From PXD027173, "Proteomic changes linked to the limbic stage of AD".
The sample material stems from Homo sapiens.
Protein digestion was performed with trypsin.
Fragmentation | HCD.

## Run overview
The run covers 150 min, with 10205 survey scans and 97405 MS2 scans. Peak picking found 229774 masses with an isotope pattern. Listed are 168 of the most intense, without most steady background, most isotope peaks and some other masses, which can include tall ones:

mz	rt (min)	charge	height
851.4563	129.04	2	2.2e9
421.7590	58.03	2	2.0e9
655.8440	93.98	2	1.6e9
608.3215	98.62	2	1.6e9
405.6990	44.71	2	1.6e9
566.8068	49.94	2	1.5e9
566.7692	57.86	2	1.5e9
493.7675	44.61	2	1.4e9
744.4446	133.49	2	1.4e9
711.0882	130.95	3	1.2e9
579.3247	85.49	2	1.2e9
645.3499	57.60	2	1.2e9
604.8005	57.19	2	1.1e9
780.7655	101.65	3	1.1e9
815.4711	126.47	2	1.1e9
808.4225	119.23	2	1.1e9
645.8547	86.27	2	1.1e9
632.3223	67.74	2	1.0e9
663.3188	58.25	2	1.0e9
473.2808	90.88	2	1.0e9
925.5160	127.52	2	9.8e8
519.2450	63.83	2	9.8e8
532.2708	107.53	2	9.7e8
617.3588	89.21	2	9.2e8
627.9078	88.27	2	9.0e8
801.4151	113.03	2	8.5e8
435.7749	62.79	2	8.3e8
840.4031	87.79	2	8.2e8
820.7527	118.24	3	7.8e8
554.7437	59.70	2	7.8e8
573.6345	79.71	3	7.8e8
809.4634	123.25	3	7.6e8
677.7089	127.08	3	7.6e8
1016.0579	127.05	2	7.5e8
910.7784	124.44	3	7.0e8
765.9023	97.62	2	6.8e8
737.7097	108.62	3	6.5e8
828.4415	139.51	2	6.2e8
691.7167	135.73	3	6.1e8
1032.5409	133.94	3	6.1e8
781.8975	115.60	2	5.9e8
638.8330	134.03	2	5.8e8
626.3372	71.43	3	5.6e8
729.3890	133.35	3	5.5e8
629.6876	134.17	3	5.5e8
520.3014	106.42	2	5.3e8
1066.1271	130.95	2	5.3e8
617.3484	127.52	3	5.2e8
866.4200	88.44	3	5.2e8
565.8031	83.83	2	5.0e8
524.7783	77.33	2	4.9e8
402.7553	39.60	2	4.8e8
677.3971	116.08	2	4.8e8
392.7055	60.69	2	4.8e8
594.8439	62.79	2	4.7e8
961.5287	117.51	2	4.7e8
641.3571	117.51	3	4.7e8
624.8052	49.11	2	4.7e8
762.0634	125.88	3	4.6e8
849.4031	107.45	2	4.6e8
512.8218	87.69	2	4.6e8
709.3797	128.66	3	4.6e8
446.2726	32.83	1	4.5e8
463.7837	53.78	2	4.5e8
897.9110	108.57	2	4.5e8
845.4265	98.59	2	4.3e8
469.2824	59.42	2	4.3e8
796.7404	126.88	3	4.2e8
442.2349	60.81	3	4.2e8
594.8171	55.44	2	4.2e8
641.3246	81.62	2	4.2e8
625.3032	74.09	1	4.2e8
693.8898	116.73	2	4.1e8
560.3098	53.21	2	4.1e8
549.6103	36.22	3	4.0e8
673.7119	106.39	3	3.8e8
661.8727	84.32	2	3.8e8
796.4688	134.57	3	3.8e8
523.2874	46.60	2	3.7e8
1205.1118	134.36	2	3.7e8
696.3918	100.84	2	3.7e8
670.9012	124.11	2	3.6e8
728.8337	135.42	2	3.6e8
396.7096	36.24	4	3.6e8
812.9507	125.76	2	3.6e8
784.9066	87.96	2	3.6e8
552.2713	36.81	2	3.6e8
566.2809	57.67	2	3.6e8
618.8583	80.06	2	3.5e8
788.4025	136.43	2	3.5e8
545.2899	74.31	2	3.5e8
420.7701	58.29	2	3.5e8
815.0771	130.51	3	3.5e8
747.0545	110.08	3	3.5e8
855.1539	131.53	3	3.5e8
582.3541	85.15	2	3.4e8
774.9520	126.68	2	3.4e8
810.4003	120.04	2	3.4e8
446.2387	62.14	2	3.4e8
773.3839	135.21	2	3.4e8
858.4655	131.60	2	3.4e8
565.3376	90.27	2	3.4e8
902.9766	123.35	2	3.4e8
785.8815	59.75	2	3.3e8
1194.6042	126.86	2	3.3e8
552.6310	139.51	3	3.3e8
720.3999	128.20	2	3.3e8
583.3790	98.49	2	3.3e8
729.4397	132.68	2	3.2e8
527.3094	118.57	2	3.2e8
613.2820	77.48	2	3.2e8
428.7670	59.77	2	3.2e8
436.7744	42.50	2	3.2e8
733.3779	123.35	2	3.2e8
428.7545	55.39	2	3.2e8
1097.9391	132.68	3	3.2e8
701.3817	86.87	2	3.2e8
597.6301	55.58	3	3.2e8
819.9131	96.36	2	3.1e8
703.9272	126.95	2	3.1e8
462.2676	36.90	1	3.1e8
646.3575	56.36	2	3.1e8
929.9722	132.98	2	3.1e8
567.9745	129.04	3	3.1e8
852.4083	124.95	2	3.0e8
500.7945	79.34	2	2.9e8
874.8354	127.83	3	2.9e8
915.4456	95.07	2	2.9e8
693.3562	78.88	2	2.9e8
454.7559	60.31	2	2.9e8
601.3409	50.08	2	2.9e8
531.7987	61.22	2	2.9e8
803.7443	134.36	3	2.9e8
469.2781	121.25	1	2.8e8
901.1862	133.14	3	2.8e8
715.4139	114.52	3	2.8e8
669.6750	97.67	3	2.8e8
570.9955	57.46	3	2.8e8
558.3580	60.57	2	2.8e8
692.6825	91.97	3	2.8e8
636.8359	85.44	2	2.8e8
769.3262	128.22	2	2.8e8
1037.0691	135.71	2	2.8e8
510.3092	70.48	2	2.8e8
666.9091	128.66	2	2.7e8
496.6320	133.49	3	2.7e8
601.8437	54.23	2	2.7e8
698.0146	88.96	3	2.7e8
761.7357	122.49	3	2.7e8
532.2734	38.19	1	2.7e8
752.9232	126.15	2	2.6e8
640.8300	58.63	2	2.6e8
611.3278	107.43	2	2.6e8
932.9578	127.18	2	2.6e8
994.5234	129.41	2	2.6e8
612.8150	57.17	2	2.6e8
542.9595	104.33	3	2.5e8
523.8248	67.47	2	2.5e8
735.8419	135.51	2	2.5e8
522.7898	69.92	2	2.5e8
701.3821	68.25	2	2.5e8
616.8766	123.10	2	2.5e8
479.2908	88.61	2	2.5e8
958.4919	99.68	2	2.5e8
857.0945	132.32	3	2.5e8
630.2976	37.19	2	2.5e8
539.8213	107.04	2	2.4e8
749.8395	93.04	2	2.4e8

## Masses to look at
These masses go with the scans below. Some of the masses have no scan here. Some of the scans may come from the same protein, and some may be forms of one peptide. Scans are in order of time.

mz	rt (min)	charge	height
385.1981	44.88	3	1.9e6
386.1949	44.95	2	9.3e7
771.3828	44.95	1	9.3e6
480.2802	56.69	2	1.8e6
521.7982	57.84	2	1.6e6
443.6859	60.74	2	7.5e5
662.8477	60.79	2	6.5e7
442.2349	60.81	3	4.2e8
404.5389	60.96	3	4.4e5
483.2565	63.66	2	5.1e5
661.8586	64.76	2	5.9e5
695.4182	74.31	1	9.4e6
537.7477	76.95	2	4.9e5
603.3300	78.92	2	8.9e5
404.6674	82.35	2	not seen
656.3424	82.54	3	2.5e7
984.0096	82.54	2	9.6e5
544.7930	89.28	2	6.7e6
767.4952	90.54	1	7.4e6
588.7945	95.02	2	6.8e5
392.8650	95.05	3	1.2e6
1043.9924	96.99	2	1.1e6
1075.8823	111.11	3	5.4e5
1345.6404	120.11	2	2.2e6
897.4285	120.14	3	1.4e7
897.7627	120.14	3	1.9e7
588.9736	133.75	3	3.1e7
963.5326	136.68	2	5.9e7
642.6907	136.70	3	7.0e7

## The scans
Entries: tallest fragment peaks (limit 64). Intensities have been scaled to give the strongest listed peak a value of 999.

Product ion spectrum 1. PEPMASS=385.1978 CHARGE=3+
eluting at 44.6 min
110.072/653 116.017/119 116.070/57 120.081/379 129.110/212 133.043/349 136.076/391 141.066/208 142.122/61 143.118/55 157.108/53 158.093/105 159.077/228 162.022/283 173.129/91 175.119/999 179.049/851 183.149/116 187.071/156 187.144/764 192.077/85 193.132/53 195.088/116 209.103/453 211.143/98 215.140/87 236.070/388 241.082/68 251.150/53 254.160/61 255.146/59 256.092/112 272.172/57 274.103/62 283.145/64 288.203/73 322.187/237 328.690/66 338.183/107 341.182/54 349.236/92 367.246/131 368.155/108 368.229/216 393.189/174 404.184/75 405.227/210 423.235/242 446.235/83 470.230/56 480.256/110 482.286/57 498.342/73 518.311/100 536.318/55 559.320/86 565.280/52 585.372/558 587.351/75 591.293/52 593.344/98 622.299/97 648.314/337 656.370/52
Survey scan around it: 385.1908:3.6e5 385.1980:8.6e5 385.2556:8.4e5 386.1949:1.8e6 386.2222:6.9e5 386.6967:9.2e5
Ion assignments:
ion	m/z
y1	175.12
y5	591.29
y6	648.31
y7²⁺	393.19
y9²⁺	470.23
b2	215.14
y1-H2O	157.11
y1-NH3	158.09
a2	187.14
internal IPGH	405.23
imm(H)	110.07
Matches:
1) TIPGHGGIMDR (prob. 0.98)
Source protein: Phosphatidate cytidylyltransferase 2 (CDS2, O95674) (or a close relative)

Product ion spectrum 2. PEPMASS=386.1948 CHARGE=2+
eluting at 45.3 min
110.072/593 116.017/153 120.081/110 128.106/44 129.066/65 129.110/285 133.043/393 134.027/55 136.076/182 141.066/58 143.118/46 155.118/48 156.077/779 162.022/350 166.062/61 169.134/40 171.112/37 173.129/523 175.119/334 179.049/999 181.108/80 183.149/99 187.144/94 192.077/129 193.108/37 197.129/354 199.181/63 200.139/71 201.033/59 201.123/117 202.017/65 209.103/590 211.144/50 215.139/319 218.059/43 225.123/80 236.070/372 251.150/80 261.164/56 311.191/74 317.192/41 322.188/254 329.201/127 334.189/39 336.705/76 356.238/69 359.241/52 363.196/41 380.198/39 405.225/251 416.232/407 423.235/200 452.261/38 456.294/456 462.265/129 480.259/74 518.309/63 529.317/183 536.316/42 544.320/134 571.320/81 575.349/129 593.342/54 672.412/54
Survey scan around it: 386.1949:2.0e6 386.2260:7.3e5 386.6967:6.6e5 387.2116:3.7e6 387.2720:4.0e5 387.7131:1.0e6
Ion assignments:
ion	m/z
y1	179.05
y2	236.07
b2	209.10
b3	322.19
b4	423.24
b5	536.32
b6	593.34
y2-H2O	218.06
b4-H2O	405.23
b5-H2O	518.31
a2	181.11
imm(H)	110.07
imm(C(cam))	133.04
Matches:
1) AHITLGC(+57.02) (prob. 0.98)
Source protein: 2',3'-cyclic-nucleotide 3'-phosphodiesterase (CNP, P09543)

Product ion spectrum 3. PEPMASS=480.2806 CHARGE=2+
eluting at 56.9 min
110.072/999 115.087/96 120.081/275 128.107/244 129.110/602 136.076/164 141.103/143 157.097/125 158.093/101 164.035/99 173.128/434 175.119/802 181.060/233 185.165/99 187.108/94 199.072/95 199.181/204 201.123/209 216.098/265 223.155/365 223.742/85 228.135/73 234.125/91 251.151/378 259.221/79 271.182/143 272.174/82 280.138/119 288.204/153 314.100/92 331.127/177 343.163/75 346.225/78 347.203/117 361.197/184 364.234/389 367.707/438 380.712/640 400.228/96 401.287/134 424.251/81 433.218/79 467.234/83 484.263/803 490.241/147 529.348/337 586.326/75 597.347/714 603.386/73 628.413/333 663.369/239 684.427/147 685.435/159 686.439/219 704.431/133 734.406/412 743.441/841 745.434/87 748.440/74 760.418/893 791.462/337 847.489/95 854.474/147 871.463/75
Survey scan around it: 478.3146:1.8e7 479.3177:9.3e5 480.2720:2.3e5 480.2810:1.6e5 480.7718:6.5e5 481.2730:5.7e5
Ion assignments:
ion	m/z
y1	175.12
y2	288.20
y5	603.39
y6	704.43
y7	791.46
y1-NH3	158.09
a2	141.10
a3	228.14
Matches:
1) APSTTLTLR (prob. 0.90)
Source protein: SH3 and multiple ankyrin repeat domains protein 3 (SHANK3, Q9BYB0)

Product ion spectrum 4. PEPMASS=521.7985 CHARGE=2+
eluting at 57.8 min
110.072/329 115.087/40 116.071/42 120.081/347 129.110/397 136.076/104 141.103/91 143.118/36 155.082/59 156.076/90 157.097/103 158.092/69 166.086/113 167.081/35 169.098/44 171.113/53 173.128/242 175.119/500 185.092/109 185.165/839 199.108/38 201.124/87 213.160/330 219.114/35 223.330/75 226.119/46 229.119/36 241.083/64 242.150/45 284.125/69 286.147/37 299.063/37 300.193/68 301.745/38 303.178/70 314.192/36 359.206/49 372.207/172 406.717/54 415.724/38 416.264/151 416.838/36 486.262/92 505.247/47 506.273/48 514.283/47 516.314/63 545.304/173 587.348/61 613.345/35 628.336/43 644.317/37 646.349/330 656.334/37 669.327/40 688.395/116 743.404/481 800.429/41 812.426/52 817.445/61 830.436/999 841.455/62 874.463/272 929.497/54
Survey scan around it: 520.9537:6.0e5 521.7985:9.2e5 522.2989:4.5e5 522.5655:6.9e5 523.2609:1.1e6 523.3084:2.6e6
Ion assignments:
ion	m/z
y1	175.12
y2	303.18
y3	416.26
y4	545.30
y5	646.35
y6	743.40
y6²⁺	372.21
y7	830.44
y7²⁺	415.72
y8	929.50
b2	213.16
b3	300.19
y1-NH3	158.09
y2-NH3	286.15
y5-H2O	628.34
y7-H2O	812.43
y7-H2O²⁺	406.72
a2	185.17
internal SP-CO	157.10
internal SP-H2O	167.08
internal PT-CO	171.11
internal SP	185.09
internal PT	199.11
internal IQ	242.15
Matches:
1) LVSPTEIQR (prob. 0.99)
Source protein: Syntaxin-binding protein 5 (STXBP5, Q5T5C0) (or a close relative)

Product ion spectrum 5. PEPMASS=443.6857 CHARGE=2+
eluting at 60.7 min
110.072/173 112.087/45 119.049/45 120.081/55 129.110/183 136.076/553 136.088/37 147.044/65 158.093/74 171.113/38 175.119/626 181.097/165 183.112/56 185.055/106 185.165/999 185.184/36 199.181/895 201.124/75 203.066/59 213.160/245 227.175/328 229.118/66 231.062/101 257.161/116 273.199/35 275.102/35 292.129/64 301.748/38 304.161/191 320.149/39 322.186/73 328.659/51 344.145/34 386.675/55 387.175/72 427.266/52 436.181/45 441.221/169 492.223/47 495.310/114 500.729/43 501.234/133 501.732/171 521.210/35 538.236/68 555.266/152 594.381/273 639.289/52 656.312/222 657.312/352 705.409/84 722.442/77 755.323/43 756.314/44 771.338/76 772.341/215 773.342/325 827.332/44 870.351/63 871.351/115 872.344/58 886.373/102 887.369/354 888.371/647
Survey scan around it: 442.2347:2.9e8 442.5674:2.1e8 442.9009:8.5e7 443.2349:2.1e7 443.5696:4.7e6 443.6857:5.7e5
Ion assignments:
ion	m/z
y1	175.12
y2	304.16
y3	441.22
y4	555.27
y5	656.31
y5²⁺	328.66
y6	771.34
b2	231.06
y1-NH3	158.09
y4-NH3	538.24
y5-NH3	639.29
y5-NH3²⁺	320.15
a2	203.07
imm(H)	110.07
imm(R-NH3)	112.09
Matches:
1) DDTNHER (prob. 0.99)
Source protein: 2',3'-cyclic-nucleotide 3'-phosphodiesterase (CNP, P09543)

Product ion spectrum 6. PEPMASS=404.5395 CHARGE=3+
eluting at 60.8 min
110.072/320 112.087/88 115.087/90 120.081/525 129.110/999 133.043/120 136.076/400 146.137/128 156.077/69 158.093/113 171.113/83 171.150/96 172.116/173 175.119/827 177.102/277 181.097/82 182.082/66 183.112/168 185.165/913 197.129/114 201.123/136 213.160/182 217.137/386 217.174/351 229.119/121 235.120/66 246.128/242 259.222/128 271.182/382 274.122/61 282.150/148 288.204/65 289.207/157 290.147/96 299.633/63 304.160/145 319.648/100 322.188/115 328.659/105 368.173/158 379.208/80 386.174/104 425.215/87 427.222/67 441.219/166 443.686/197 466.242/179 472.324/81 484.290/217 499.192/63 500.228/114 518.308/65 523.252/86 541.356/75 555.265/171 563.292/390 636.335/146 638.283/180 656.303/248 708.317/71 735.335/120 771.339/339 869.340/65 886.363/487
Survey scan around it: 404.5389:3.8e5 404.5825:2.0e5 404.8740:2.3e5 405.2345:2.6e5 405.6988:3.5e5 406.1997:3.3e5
Relative to scan 5, the neutral mass is about 325.24 Da heavier. The peaks in common include scan 5's y1, y2, y3, y4, y5²⁺ and y6.
Ion assignments:
ion	m/z
y1	175.12
y2	304.16
y3	441.22
y4	555.27
y5²⁺	328.66
y6	771.34
y6²⁺	386.17
y7	886.36
y7²⁺	443.69
y8²⁺	500.23
b2	213.16
y1-NH3	158.09
y7-NH3	869.34
a2	185.17
imm(H)	110.07
imm(R-NH3)	112.09
Matches:
1) LVLDDTNHER (prob. 0.99)
Source protein: 2',3'-cyclic-nucleotide 3'-phosphodiesterase (CNP, P09543)

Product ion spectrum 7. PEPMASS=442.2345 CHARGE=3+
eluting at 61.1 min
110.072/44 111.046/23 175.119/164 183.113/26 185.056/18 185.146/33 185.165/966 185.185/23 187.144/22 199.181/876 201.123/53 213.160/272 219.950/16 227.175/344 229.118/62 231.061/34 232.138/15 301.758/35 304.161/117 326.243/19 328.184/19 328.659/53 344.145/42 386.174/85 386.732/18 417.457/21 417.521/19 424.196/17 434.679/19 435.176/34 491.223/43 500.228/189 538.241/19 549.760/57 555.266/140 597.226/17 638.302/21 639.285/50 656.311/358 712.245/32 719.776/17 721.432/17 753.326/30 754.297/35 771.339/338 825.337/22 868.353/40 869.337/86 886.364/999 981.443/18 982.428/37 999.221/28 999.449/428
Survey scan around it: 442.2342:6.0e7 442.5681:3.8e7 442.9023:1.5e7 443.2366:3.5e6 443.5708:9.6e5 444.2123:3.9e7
Against scan 6, the neutral mass is about 113.09 Da heavier. Recurring here: that scan's y1, y2, y4, y5²⁺, y6, y6²⁺, y7 and y8²⁺. Moved by the same mass: that scan's b2 to 326.24 (b3 here).
Ion assignments:
ion	m/z
y1	175.12
y2	304.16
y4	555.27
y5	656.31
y5²⁺	328.66
y6	771.34
y6²⁺	386.17
y7	886.36
y8	999.45
y8²⁺	500.23
y9²⁺	549.76
b2	227.18
b3	326.24
y3-NH3	424.20
y4-NH3	538.24
y5-H2O	638.30
y5-NH3	639.29
y6-H2O	753.33
y7-H2O	868.35
y7-NH3	869.34
y7-H2O²⁺	434.68
y7-NH3²⁺	435.18
y8-H2O	981.44
y8-NH3	982.43
y8-H2O²⁺	491.22
a2	199.18
internal LV-CO	185.17
internal LD-CO	201.12
internal LV	213.16
internal LD	229.12
internal DD	231.06
internal VLD	328.18
internal LDD	344.15
imm(H)	110.07
Matches:
1) ILVLDDTNHER (prob. 0.99)
Source protein: 2',3'-cyclic-nucleotide 3'-phosphodiesterase (CNP, P09543)

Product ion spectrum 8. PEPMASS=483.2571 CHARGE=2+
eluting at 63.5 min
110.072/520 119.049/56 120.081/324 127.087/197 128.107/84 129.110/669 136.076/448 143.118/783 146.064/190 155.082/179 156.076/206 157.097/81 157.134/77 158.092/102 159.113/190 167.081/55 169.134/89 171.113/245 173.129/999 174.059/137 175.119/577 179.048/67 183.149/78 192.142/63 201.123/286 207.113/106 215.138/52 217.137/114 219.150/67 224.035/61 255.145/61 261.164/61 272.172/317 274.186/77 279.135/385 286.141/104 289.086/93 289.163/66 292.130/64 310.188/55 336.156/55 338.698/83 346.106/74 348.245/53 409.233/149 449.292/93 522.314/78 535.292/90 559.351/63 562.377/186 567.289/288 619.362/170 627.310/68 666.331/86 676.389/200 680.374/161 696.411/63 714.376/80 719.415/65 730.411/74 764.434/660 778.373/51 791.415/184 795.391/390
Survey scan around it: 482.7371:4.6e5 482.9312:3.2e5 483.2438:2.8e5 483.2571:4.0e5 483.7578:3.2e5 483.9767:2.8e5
Ion assignments:
ion	m/z
y1	175.12
y4	567.29
y5	680.37
b2	171.11
b3	286.14
y1-NH3	158.09
y6-NH3	778.37
a2	143.12
imm(Y)	136.08
Matches:
1) GLDIYQTR (prob. 0.95)
Source protein: ER membrane protein complex subunit 1 (EMC1, Q8N766)

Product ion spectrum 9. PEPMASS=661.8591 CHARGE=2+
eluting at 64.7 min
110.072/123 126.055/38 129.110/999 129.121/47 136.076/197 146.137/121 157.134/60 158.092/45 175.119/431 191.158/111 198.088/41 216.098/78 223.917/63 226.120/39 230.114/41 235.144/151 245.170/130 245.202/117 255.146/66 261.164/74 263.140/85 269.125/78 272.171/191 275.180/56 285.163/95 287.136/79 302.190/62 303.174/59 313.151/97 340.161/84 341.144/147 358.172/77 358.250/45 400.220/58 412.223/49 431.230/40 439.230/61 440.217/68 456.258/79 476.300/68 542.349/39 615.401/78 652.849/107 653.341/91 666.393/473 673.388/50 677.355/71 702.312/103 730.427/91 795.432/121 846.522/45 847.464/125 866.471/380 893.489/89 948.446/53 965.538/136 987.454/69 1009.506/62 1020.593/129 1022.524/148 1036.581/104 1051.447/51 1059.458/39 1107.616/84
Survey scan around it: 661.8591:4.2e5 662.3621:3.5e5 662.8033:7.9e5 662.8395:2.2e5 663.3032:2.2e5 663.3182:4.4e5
Ion assignments:
ion	m/z
y1	175.12
y2	272.17
y4	456.26
y6	666.39
y7	795.43
y8	866.47
y9	965.54
y10	1036.58
y11	1107.62
b2	216.10
b3	287.14
b4	358.17
y1-NH3	158.09
y2-NH3	255.15
b2-H2O	198.09
b3-H2O	269.13
b4-H2O	340.16
b4-NH3	341.14
b5-H2O	439.23
b5-NH3	440.22
precursor-H2O²⁺	652.85
precursor-NH3²⁺	653.34
internal SAA	230.11
Matches:
1) QSAAVAEPLPSPR (prob. 0.99)
Source protein: SH3 and multiple ankyrin repeat domains protein 3 (SHANK3, Q9BYB0)

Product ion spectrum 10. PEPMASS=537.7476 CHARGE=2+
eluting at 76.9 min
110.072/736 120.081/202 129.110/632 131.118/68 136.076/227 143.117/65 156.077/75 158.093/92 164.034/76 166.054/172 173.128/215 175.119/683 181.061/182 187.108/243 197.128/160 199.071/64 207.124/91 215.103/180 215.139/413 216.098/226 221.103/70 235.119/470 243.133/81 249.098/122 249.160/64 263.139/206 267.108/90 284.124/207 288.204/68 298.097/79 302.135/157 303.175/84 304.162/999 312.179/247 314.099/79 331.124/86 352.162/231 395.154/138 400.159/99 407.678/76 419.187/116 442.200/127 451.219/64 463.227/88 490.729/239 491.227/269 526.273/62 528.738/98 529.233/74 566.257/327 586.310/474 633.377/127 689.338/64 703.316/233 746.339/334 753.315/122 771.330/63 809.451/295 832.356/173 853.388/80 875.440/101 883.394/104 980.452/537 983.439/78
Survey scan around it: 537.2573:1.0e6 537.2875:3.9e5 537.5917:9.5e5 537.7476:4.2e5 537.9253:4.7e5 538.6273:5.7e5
Ion assignments:
ion	m/z
y1	175.12
y2	304.16
y3	419.19
y4	566.26
y5	703.32
y5²⁺	352.16
y6	832.36
b2	243.13
b6	771.33
y1-NH3	158.09
y6-H2O²⁺	407.68
b4-H2O	491.23
b6-H2O	753.32
a2	215.14
precursor-H2O²⁺	528.74
precursor-NH3²⁺	529.23
internal HFD	400.16
imm(H)	110.07
imm(F)	120.08
Matches:
1) ELEHFDER (prob. 0.99)
Source protein: Serine/threonine-protein kinase DCLK1 (DCLK1, O15075)

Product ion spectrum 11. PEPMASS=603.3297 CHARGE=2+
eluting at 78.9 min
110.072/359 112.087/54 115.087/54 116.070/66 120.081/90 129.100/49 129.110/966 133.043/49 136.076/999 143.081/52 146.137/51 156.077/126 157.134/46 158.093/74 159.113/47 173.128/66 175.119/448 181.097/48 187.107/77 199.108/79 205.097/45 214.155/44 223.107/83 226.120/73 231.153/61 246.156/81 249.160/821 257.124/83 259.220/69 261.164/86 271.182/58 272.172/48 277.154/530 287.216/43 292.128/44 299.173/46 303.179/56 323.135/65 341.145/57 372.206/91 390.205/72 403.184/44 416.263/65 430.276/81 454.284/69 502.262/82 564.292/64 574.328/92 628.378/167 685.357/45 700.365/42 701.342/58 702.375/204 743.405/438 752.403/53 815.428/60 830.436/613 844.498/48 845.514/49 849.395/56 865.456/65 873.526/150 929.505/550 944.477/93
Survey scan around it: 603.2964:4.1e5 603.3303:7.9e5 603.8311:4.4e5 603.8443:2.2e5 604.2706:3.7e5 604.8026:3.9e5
Compared with scan 4, this peptide measures about 163.06 Da heavier. Shared peaks include scan 4's y1, y2, y3, y6, y6²⁺, y7 and y8.
Ion assignments:
ion	m/z
y1	175.12
y2	303.18
y3	416.26
y6	743.41
y6²⁺	372.21
y7	830.44
y8	929.51
b2	277.15
y1-NH3	158.09
a2	249.16
internal VS-CO	159.11
internal PT-H2O	181.10
internal VS	187.11
internal PT	199.11
imm(R-NH3)	112.09
imm(Y)	136.08
Matches:
1) YLVSPTEIQR (prob. 0.99)
Source protein: Syntaxin-binding protein 5 (STXBP5, Q5T5C0) (or a close relative)

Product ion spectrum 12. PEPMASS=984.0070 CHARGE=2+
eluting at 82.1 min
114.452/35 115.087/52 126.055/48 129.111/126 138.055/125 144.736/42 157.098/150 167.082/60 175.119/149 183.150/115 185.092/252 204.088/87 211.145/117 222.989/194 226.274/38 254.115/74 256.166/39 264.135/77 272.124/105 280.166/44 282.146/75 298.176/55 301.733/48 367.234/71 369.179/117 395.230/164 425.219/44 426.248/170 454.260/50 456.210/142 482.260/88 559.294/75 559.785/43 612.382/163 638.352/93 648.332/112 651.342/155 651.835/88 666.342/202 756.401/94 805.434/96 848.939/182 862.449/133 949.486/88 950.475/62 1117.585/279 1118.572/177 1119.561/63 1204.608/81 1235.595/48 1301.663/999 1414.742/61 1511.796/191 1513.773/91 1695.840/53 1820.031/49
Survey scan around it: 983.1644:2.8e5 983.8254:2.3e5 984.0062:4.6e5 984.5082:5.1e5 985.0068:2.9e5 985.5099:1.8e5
Ion assignments:
ion	m/z
y1	175.12
y4	426.25
y9	805.43
y10	862.45
y11	949.49
y13	1117.59
y13²⁺	559.29
y14	1204.61
y15	1301.66
y15²⁺	651.34
y16	1414.74
y17	1511.80
y17²⁺	756.40
b2	185.09
b3	272.12
b4	369.18
b5	456.21
b7	666.34
b20	1695.84
b2-H2O	167.08
b3-H2O	254.12
b7-H2O	648.33
a2	157.10
a7	638.35
internal PL-CO	183.15
internal PL	211.15
internal PSP-H2O	264.14
internal SPL-H2O	280.17
internal PSP	282.15
internal SPL	298.18
internal PSPL	395.23
Matches:
1) SPSPSPLPSPASGPGPGAPGPR (prob. 0.99)
Source protein: SH3 and multiple ankyrin repeat domains protein 3 (SHANK3, Q9BYB0)

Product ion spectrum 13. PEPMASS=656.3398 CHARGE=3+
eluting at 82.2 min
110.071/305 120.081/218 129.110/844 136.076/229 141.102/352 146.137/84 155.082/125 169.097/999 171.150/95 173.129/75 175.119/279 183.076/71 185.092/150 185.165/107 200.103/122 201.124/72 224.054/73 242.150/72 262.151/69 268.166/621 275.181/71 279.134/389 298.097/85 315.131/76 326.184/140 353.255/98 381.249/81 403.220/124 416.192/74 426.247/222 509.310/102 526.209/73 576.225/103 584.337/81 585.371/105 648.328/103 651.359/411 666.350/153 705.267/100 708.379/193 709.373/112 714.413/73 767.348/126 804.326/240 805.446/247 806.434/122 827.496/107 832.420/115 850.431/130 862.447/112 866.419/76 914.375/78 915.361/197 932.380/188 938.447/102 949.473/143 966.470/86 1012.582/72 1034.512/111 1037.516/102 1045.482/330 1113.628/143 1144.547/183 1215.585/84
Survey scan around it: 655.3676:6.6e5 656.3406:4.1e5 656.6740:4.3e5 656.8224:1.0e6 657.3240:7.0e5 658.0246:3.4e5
The same neutral mass as scan 12, at another charge and at about the same time. The peaks in common include scan 12's b2, b7, y1, y4 and y10.
Ion assignments:
ion	m/z
y1	175.12
y4	426.25
y7	651.36
y7²⁺	326.18
y8	708.38
y9²⁺	403.22
y10	862.45
b2	185.09
b7	666.35
b9	850.43
b9-H2O	832.42
Matches:
1) SPSPSPLPSPASGPGPGAPGPR (prob. 0.90)
Source protein: SH3 and multiple ankyrin repeat domains protein 3 (SHANK3, Q9BYB0)

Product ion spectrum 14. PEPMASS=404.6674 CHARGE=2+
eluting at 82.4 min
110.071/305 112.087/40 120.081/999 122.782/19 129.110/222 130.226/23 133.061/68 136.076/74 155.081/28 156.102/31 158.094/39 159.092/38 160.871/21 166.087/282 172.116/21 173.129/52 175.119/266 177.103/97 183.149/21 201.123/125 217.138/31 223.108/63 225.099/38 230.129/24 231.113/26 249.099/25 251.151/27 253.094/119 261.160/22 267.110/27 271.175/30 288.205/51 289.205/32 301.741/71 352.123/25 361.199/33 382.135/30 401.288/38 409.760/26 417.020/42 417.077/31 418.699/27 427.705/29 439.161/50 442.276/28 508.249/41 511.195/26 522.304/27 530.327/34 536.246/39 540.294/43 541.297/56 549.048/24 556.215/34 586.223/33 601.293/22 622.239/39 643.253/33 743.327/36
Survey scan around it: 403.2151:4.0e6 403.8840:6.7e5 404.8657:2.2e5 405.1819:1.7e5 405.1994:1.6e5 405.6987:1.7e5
Ion assignments:
ion	m/z
y1	166.09
y2	223.11
b2	253.09
b3	382.14
b4	439.16
b5	586.22
b6	643.25
a2	225.10
internal HE-H2O	249.10
internal HE	267.11
imm(H)	110.07
imm(F)	120.08
Matches:
1) DHEGFGF (prob. 0.90)
Source protein: SH3 and multiple ankyrin repeat domains protein 3 (SHANK3, Q9BYB0)

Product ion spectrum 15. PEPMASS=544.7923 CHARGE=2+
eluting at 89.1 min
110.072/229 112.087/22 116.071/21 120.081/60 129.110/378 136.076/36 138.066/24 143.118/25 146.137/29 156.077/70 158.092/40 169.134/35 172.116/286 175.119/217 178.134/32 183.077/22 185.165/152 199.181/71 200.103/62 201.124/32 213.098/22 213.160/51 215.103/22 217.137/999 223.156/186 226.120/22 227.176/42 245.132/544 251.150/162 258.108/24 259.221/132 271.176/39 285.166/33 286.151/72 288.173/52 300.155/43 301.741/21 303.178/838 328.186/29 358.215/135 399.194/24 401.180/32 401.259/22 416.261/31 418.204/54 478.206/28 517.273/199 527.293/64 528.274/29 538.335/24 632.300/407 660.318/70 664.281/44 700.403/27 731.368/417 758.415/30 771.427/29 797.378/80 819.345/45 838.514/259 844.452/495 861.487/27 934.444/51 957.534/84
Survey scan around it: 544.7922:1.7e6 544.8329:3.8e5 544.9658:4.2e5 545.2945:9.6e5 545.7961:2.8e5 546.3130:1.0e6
Ion assignments:
ion	m/z
y1	175.12
y2	303.18
y3	418.20
y4	517.27
y5	632.30
y6	731.37
y7	844.45
y8	957.53
b2	245.13
b3	358.22
y1-NH3	158.09
y2-H2O	285.17
y2-NH3	286.15
y3-NH3	401.18
a2	217.14
internal LV-CO	185.17
internal LL-CO	199.18
internal LV	213.16
internal VD	215.10
internal LL	227.18
internal LVD	328.19
imm(R-NH3)	112.09
Matches:
1) MLLVDVDQR (prob. 0.99)
Source protein: Serine/threonine-protein kinase DCLK1 (DCLK1, O15075)

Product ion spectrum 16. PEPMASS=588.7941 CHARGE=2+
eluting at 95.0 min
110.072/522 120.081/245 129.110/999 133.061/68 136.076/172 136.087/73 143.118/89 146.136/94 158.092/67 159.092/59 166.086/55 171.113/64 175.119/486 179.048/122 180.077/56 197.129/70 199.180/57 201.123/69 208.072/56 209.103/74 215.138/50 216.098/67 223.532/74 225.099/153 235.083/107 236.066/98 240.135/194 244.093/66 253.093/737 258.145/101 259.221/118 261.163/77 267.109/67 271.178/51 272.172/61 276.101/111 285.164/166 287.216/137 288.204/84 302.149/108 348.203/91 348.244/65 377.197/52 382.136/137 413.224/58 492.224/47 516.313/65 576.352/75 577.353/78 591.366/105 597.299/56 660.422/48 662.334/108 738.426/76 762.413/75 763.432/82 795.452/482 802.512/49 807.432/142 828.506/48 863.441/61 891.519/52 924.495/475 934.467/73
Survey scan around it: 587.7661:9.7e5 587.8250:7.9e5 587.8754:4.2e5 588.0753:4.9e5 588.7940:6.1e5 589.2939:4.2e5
Compared with scan 14, the neutral mass is about 368.25 Da heavier. Shared peaks include that scan's b2 and b3. Shifted by that mass: that scan's y2 to 591.37 (y5 here).
Ion assignments:
ion	m/z
y1	175.12
y2	288.20
y5	591.37
y6	738.43
y7	795.45
y8	924.50
b2	253.09
b3	382.14
y1-NH3	158.09
y2-NH3	271.18
b2-H2O	235.08
a2	225.10
internal HE	267.11
imm(H)	110.07
imm(F)	120.08
Matches:
1) DHEGFGFVLR (prob. 0.99)
Source protein: SH3 and multiple ankyrin repeat domains protein 3 (SHANK3, Q9BYB0)

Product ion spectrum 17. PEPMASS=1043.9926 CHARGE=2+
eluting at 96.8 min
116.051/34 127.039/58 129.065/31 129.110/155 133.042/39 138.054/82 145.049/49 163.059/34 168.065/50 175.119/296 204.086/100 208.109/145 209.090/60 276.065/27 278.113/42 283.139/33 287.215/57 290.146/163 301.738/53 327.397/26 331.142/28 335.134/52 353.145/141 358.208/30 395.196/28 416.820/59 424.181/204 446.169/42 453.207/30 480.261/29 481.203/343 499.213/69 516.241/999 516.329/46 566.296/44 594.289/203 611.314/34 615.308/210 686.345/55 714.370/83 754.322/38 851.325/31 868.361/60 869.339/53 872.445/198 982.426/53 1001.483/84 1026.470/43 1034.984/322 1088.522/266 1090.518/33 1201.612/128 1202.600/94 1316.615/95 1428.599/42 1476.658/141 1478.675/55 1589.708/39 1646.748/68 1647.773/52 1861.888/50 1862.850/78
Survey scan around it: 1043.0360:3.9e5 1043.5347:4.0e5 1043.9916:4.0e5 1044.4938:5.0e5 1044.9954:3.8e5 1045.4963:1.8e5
Ion assignments:
ion	m/z
y1	175.12
y2	290.15
y4	516.24
y5	615.31
y6	714.37
y8	872.45
y9	1001.48
y10	1088.52
y11	1201.61
y12	1316.62
y13	1476.66
y15	1646.75
b7	611.31
y4-NH3	499.21
b2-H2O	208.11
b2-NH3	209.09
b4-NH3	353.15
b5-NH3	424.18
b6-NH3	481.20
b7-NH3	594.29
b8-NH3	754.32
b9-H2O	868.36
b9-NH3	869.34
b10-NH3	982.43
precursor-H2O²⁺	1034.98
internal GA	129.07
internal C(+57.02)D	276.07
internal GLC(+57.02)	331.14
internal GLC(+57.02)D	446.17
imm(C(cam))	133.04
Matches:
1) QPSGAGLC(+57.02)DISEGTVVPEDR (prob. 0.99)
Source protein: Syntaxin-binding protein 5 (STXBP5, Q5T5C0)

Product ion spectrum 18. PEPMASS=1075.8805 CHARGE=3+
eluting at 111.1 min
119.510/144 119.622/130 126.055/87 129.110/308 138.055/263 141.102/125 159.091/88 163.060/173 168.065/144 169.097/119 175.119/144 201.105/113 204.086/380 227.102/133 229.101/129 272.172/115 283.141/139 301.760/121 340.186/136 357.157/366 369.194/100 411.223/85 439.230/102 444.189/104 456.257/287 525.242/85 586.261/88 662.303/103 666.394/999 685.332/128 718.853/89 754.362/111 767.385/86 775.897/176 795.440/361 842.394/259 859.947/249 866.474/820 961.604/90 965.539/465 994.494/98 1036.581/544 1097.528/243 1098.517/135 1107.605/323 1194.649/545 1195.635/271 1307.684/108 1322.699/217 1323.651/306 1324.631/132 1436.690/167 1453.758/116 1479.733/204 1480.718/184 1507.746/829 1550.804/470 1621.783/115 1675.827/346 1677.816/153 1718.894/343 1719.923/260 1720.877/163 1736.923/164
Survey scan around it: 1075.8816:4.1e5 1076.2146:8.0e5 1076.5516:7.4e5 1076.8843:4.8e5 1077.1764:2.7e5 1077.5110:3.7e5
Compared with scan 9, this peptide measures about 1902.92 Da heavier. Recurring here: that scan's y2, y4, y6, y7, y8, y9, y10 and y11.
Ion assignments:
ion	m/z
y1	175.12
y2	272.17
y4	456.26
y6	666.39
y7	795.44
y8	866.47
y9	965.54
y10	1036.58
y11	1107.61
y12	1194.65
y13	1322.70
y14	1453.76
y15	1550.80
y15²⁺	775.90
y17	1718.89
y17²⁺	859.95
b8	842.39
b11	1097.53
b13²⁺	662.30
b14	1436.69
b14²⁺	718.85
b15	1507.75
b15²⁺	754.36
b17	1675.83
y4-NH3	439.23
y15-NH3²⁺	767.39
internal AP-CO	141.10
internal AP	169.10
internal PM-CO	201.11
internal PE	227.10
internal PM	229.10
internal PEL	340.19
internal PMQ	357.16
internal PELA	411.22
internal PMQS	444.19
Matches:
1) LGGAEEERPGTPELAPAPMQSAAVAEPLPSPR (prob. 0.99)
Source protein: SH3 and multiple ankyrin repeat domains protein 3 (SHANK3, Q9BYB0)

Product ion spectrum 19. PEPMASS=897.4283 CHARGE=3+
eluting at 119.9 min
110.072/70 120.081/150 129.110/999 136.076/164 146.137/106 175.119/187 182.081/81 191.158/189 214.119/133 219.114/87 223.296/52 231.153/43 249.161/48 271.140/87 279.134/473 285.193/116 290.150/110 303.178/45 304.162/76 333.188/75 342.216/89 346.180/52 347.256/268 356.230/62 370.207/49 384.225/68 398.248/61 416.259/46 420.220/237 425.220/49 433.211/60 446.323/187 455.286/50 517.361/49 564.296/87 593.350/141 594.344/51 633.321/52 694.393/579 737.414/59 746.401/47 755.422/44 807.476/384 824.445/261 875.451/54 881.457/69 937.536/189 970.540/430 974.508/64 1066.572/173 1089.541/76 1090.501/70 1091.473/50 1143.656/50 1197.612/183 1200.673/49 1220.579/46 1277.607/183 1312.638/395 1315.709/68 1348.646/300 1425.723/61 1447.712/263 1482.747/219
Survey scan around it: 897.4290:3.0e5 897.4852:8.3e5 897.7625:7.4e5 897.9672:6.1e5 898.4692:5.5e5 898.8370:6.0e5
Ion assignments:
ion	m/z
y1	175.12
y2	304.16
y3	433.21
y5	633.32
y6	746.40
y7	875.45
y8	974.51
y9	1089.54
y10	1220.58
y11	1277.61
y12	1348.65
y13	1447.71
imm(Y)	136.08
Matches:
1) YDEMVESMKKVAGMDVELTVEER picked at isotope +2 (prob. 0.99)
Source protein: 14-3-3 protein epsilon (YWHAE, P62258)

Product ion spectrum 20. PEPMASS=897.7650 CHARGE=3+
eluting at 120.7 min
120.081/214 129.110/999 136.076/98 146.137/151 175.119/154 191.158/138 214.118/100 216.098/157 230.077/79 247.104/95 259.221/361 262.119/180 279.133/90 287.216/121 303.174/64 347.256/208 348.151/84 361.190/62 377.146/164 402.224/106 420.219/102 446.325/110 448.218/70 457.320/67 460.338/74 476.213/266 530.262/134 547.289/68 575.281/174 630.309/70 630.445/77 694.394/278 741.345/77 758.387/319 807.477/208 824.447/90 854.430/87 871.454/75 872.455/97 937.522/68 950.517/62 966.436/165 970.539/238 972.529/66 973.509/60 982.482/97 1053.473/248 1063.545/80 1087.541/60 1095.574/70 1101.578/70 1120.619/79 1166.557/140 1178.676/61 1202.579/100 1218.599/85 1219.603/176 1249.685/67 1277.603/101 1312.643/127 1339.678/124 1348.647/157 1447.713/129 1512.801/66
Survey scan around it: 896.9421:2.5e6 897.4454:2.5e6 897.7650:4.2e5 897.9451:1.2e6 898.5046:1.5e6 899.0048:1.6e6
Ion assignments:
ion	m/z
y1	175.12
y11	1277.60
y12	1348.65
y13	1447.71
y10-H2O	1202.58
y11-H2O²⁺	630.31
imm(Y)	136.08
Matches:
1) YDEMVESMKKVAGMDVELTVEER picked at isotope +3 (prob. 0.60)
2) another sequence or form (prob. 0.40)
Source protein: 14-3-3 protein epsilon (YWHAE, P62258), if the peptide is right

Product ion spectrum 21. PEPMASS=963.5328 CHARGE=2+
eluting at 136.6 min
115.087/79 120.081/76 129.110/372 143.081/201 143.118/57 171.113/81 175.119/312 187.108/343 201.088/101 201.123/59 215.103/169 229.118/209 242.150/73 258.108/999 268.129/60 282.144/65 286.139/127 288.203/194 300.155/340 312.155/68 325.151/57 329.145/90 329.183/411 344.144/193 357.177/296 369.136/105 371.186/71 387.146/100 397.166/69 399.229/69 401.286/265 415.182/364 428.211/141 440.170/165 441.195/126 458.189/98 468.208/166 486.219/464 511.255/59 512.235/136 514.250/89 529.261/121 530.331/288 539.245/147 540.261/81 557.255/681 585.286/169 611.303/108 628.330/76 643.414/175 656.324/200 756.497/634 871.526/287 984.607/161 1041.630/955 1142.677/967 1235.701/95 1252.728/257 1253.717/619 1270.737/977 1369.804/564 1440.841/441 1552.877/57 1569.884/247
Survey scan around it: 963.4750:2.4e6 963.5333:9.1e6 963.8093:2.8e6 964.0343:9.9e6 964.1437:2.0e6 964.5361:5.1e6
Ion assignments:
ion	m/z
y1	175.12
y2	288.20
y3	401.29
y4	530.33
y5	643.41
y6	756.50
y7	871.53
y8	984.61
y9	1041.63
y10	1142.68
y11	1270.74
y12	1369.80
y13	1440.84
y14	1569.88
b2	143.08
b3	258.11
b4	357.18
b5	486.22
b6	557.26
b7	656.32
y11-H2O	1252.73
y11-NH3	1253.72
b5-H2O	468.21
b6-H2O	539.25
a2	115.09
a4	329.18
a6	529.26
a7	628.33
internal AV-CO	143.12
internal AV	171.11
internal DV-CO	187.11
internal EA	201.09
internal VE-CO	201.12
internal DV	215.10
internal VE	229.12
internal VEA-H2O	282.14
internal ADV	286.14
internal VEA	300.16
internal DVE	344.14
internal ADVE	415.18
internal EAVQ	428.21
Matches:
1) AADVEAVQTGLDLLEILR (prob. 0.99)
Source protein: 2',3'-cyclic-nucleotide 3'-phosphodiesterase (CNP, P09543)

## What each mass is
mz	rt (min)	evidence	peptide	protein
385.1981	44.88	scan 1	TIPGHGGIMDR	CDS2 (or a close relative)
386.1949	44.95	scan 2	AHITLGC(+57.02)	CNP
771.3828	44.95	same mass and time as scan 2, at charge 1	AHITLGC(+57.02)	CNP
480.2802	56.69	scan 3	APSTTLTLR	SHANK3
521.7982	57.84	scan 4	LVSPTEIQR	STXBP5 (or a close relative)
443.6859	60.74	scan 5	DDTNHER	CNP
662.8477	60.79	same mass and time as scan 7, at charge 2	ILVLDDTNHER	CNP
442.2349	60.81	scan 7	ILVLDDTNHER	CNP
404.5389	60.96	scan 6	LVLDDTNHER	CNP
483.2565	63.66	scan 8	GLDIYQTR	EMC1
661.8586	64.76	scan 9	QSAAVAEPLPSPR	SHANK3
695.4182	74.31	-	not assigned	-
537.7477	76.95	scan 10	ELEHFDER	DCLK1
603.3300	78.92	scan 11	YLVSPTEIQR	STXBP5 (or a close relative)
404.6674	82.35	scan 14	DHEGFGF	SHANK3
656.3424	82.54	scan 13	SPSPSPLPSPASGPGPGAPGPR	SHANK3
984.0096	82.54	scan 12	SPSPSPLPSPASGPGPGAPGPR	SHANK3
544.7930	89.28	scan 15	MLLVDVDQR	DCLK1
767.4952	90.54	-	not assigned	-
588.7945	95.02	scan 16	DHEGFGFVLR	SHANK3
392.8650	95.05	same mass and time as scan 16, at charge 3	DHEGFGFVLR	SHANK3
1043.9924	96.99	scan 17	QPSGAGLC(+57.02)DISEGTVVPEDR	STXBP5
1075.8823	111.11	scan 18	LGGAEEERPGTPELAPAPMQSAAVAEPLPSPR	SHANK3
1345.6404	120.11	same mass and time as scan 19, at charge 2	YDEMVESMKKVAGMDVELTVEER picked at isotope +2	YWHAE
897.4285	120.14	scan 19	YDEMVESMKKVAGMDVELTVEER picked at isotope +2	YWHAE
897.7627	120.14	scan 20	YDEMVESMKKVAGMDVELTVEER picked at isotope +3 (uncertain)	YWHAE, if the peptide is right
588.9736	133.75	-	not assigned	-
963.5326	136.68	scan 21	AADVEAVQTGLDLLEILR	CNP
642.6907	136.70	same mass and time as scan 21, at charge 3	AADVEAVQTGLDLLEILR	CNP

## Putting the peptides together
- Scans 2, 5, 6, 7 and 21: 5 peptides of 2',3'-cyclic-nucleotide 3'-phosphodiesterase (CNP, P09543). These scans cover residues 118-128 and 329-353 of its 421 residues.
- Scans 3, 9, 12, 13, 14, 16 and 18: 6 peptides of SH3 and multiple ankyrin repeat domains protein 3 (SHANK3, Q9BYB0). These scans cover residues 653-662, 759-767, 1299-1330 and 1711-1732 of its 1806 residues.
- Scans 4, 11 and 17: 3 peptides of Syntaxin-binding protein 5 (STXBP5, Q5T5C0). These scans cover residues 690-709 and 1006-1015 of its 1151 residues. 2 of the peptides could also come from a close relative.
- Scans 10 and 15: 2 peptides of Serine/threonine-protein kinase DCLK1 (DCLK1, O15075). These scans cover residues 8-15 and 627-635 of its 740 residues.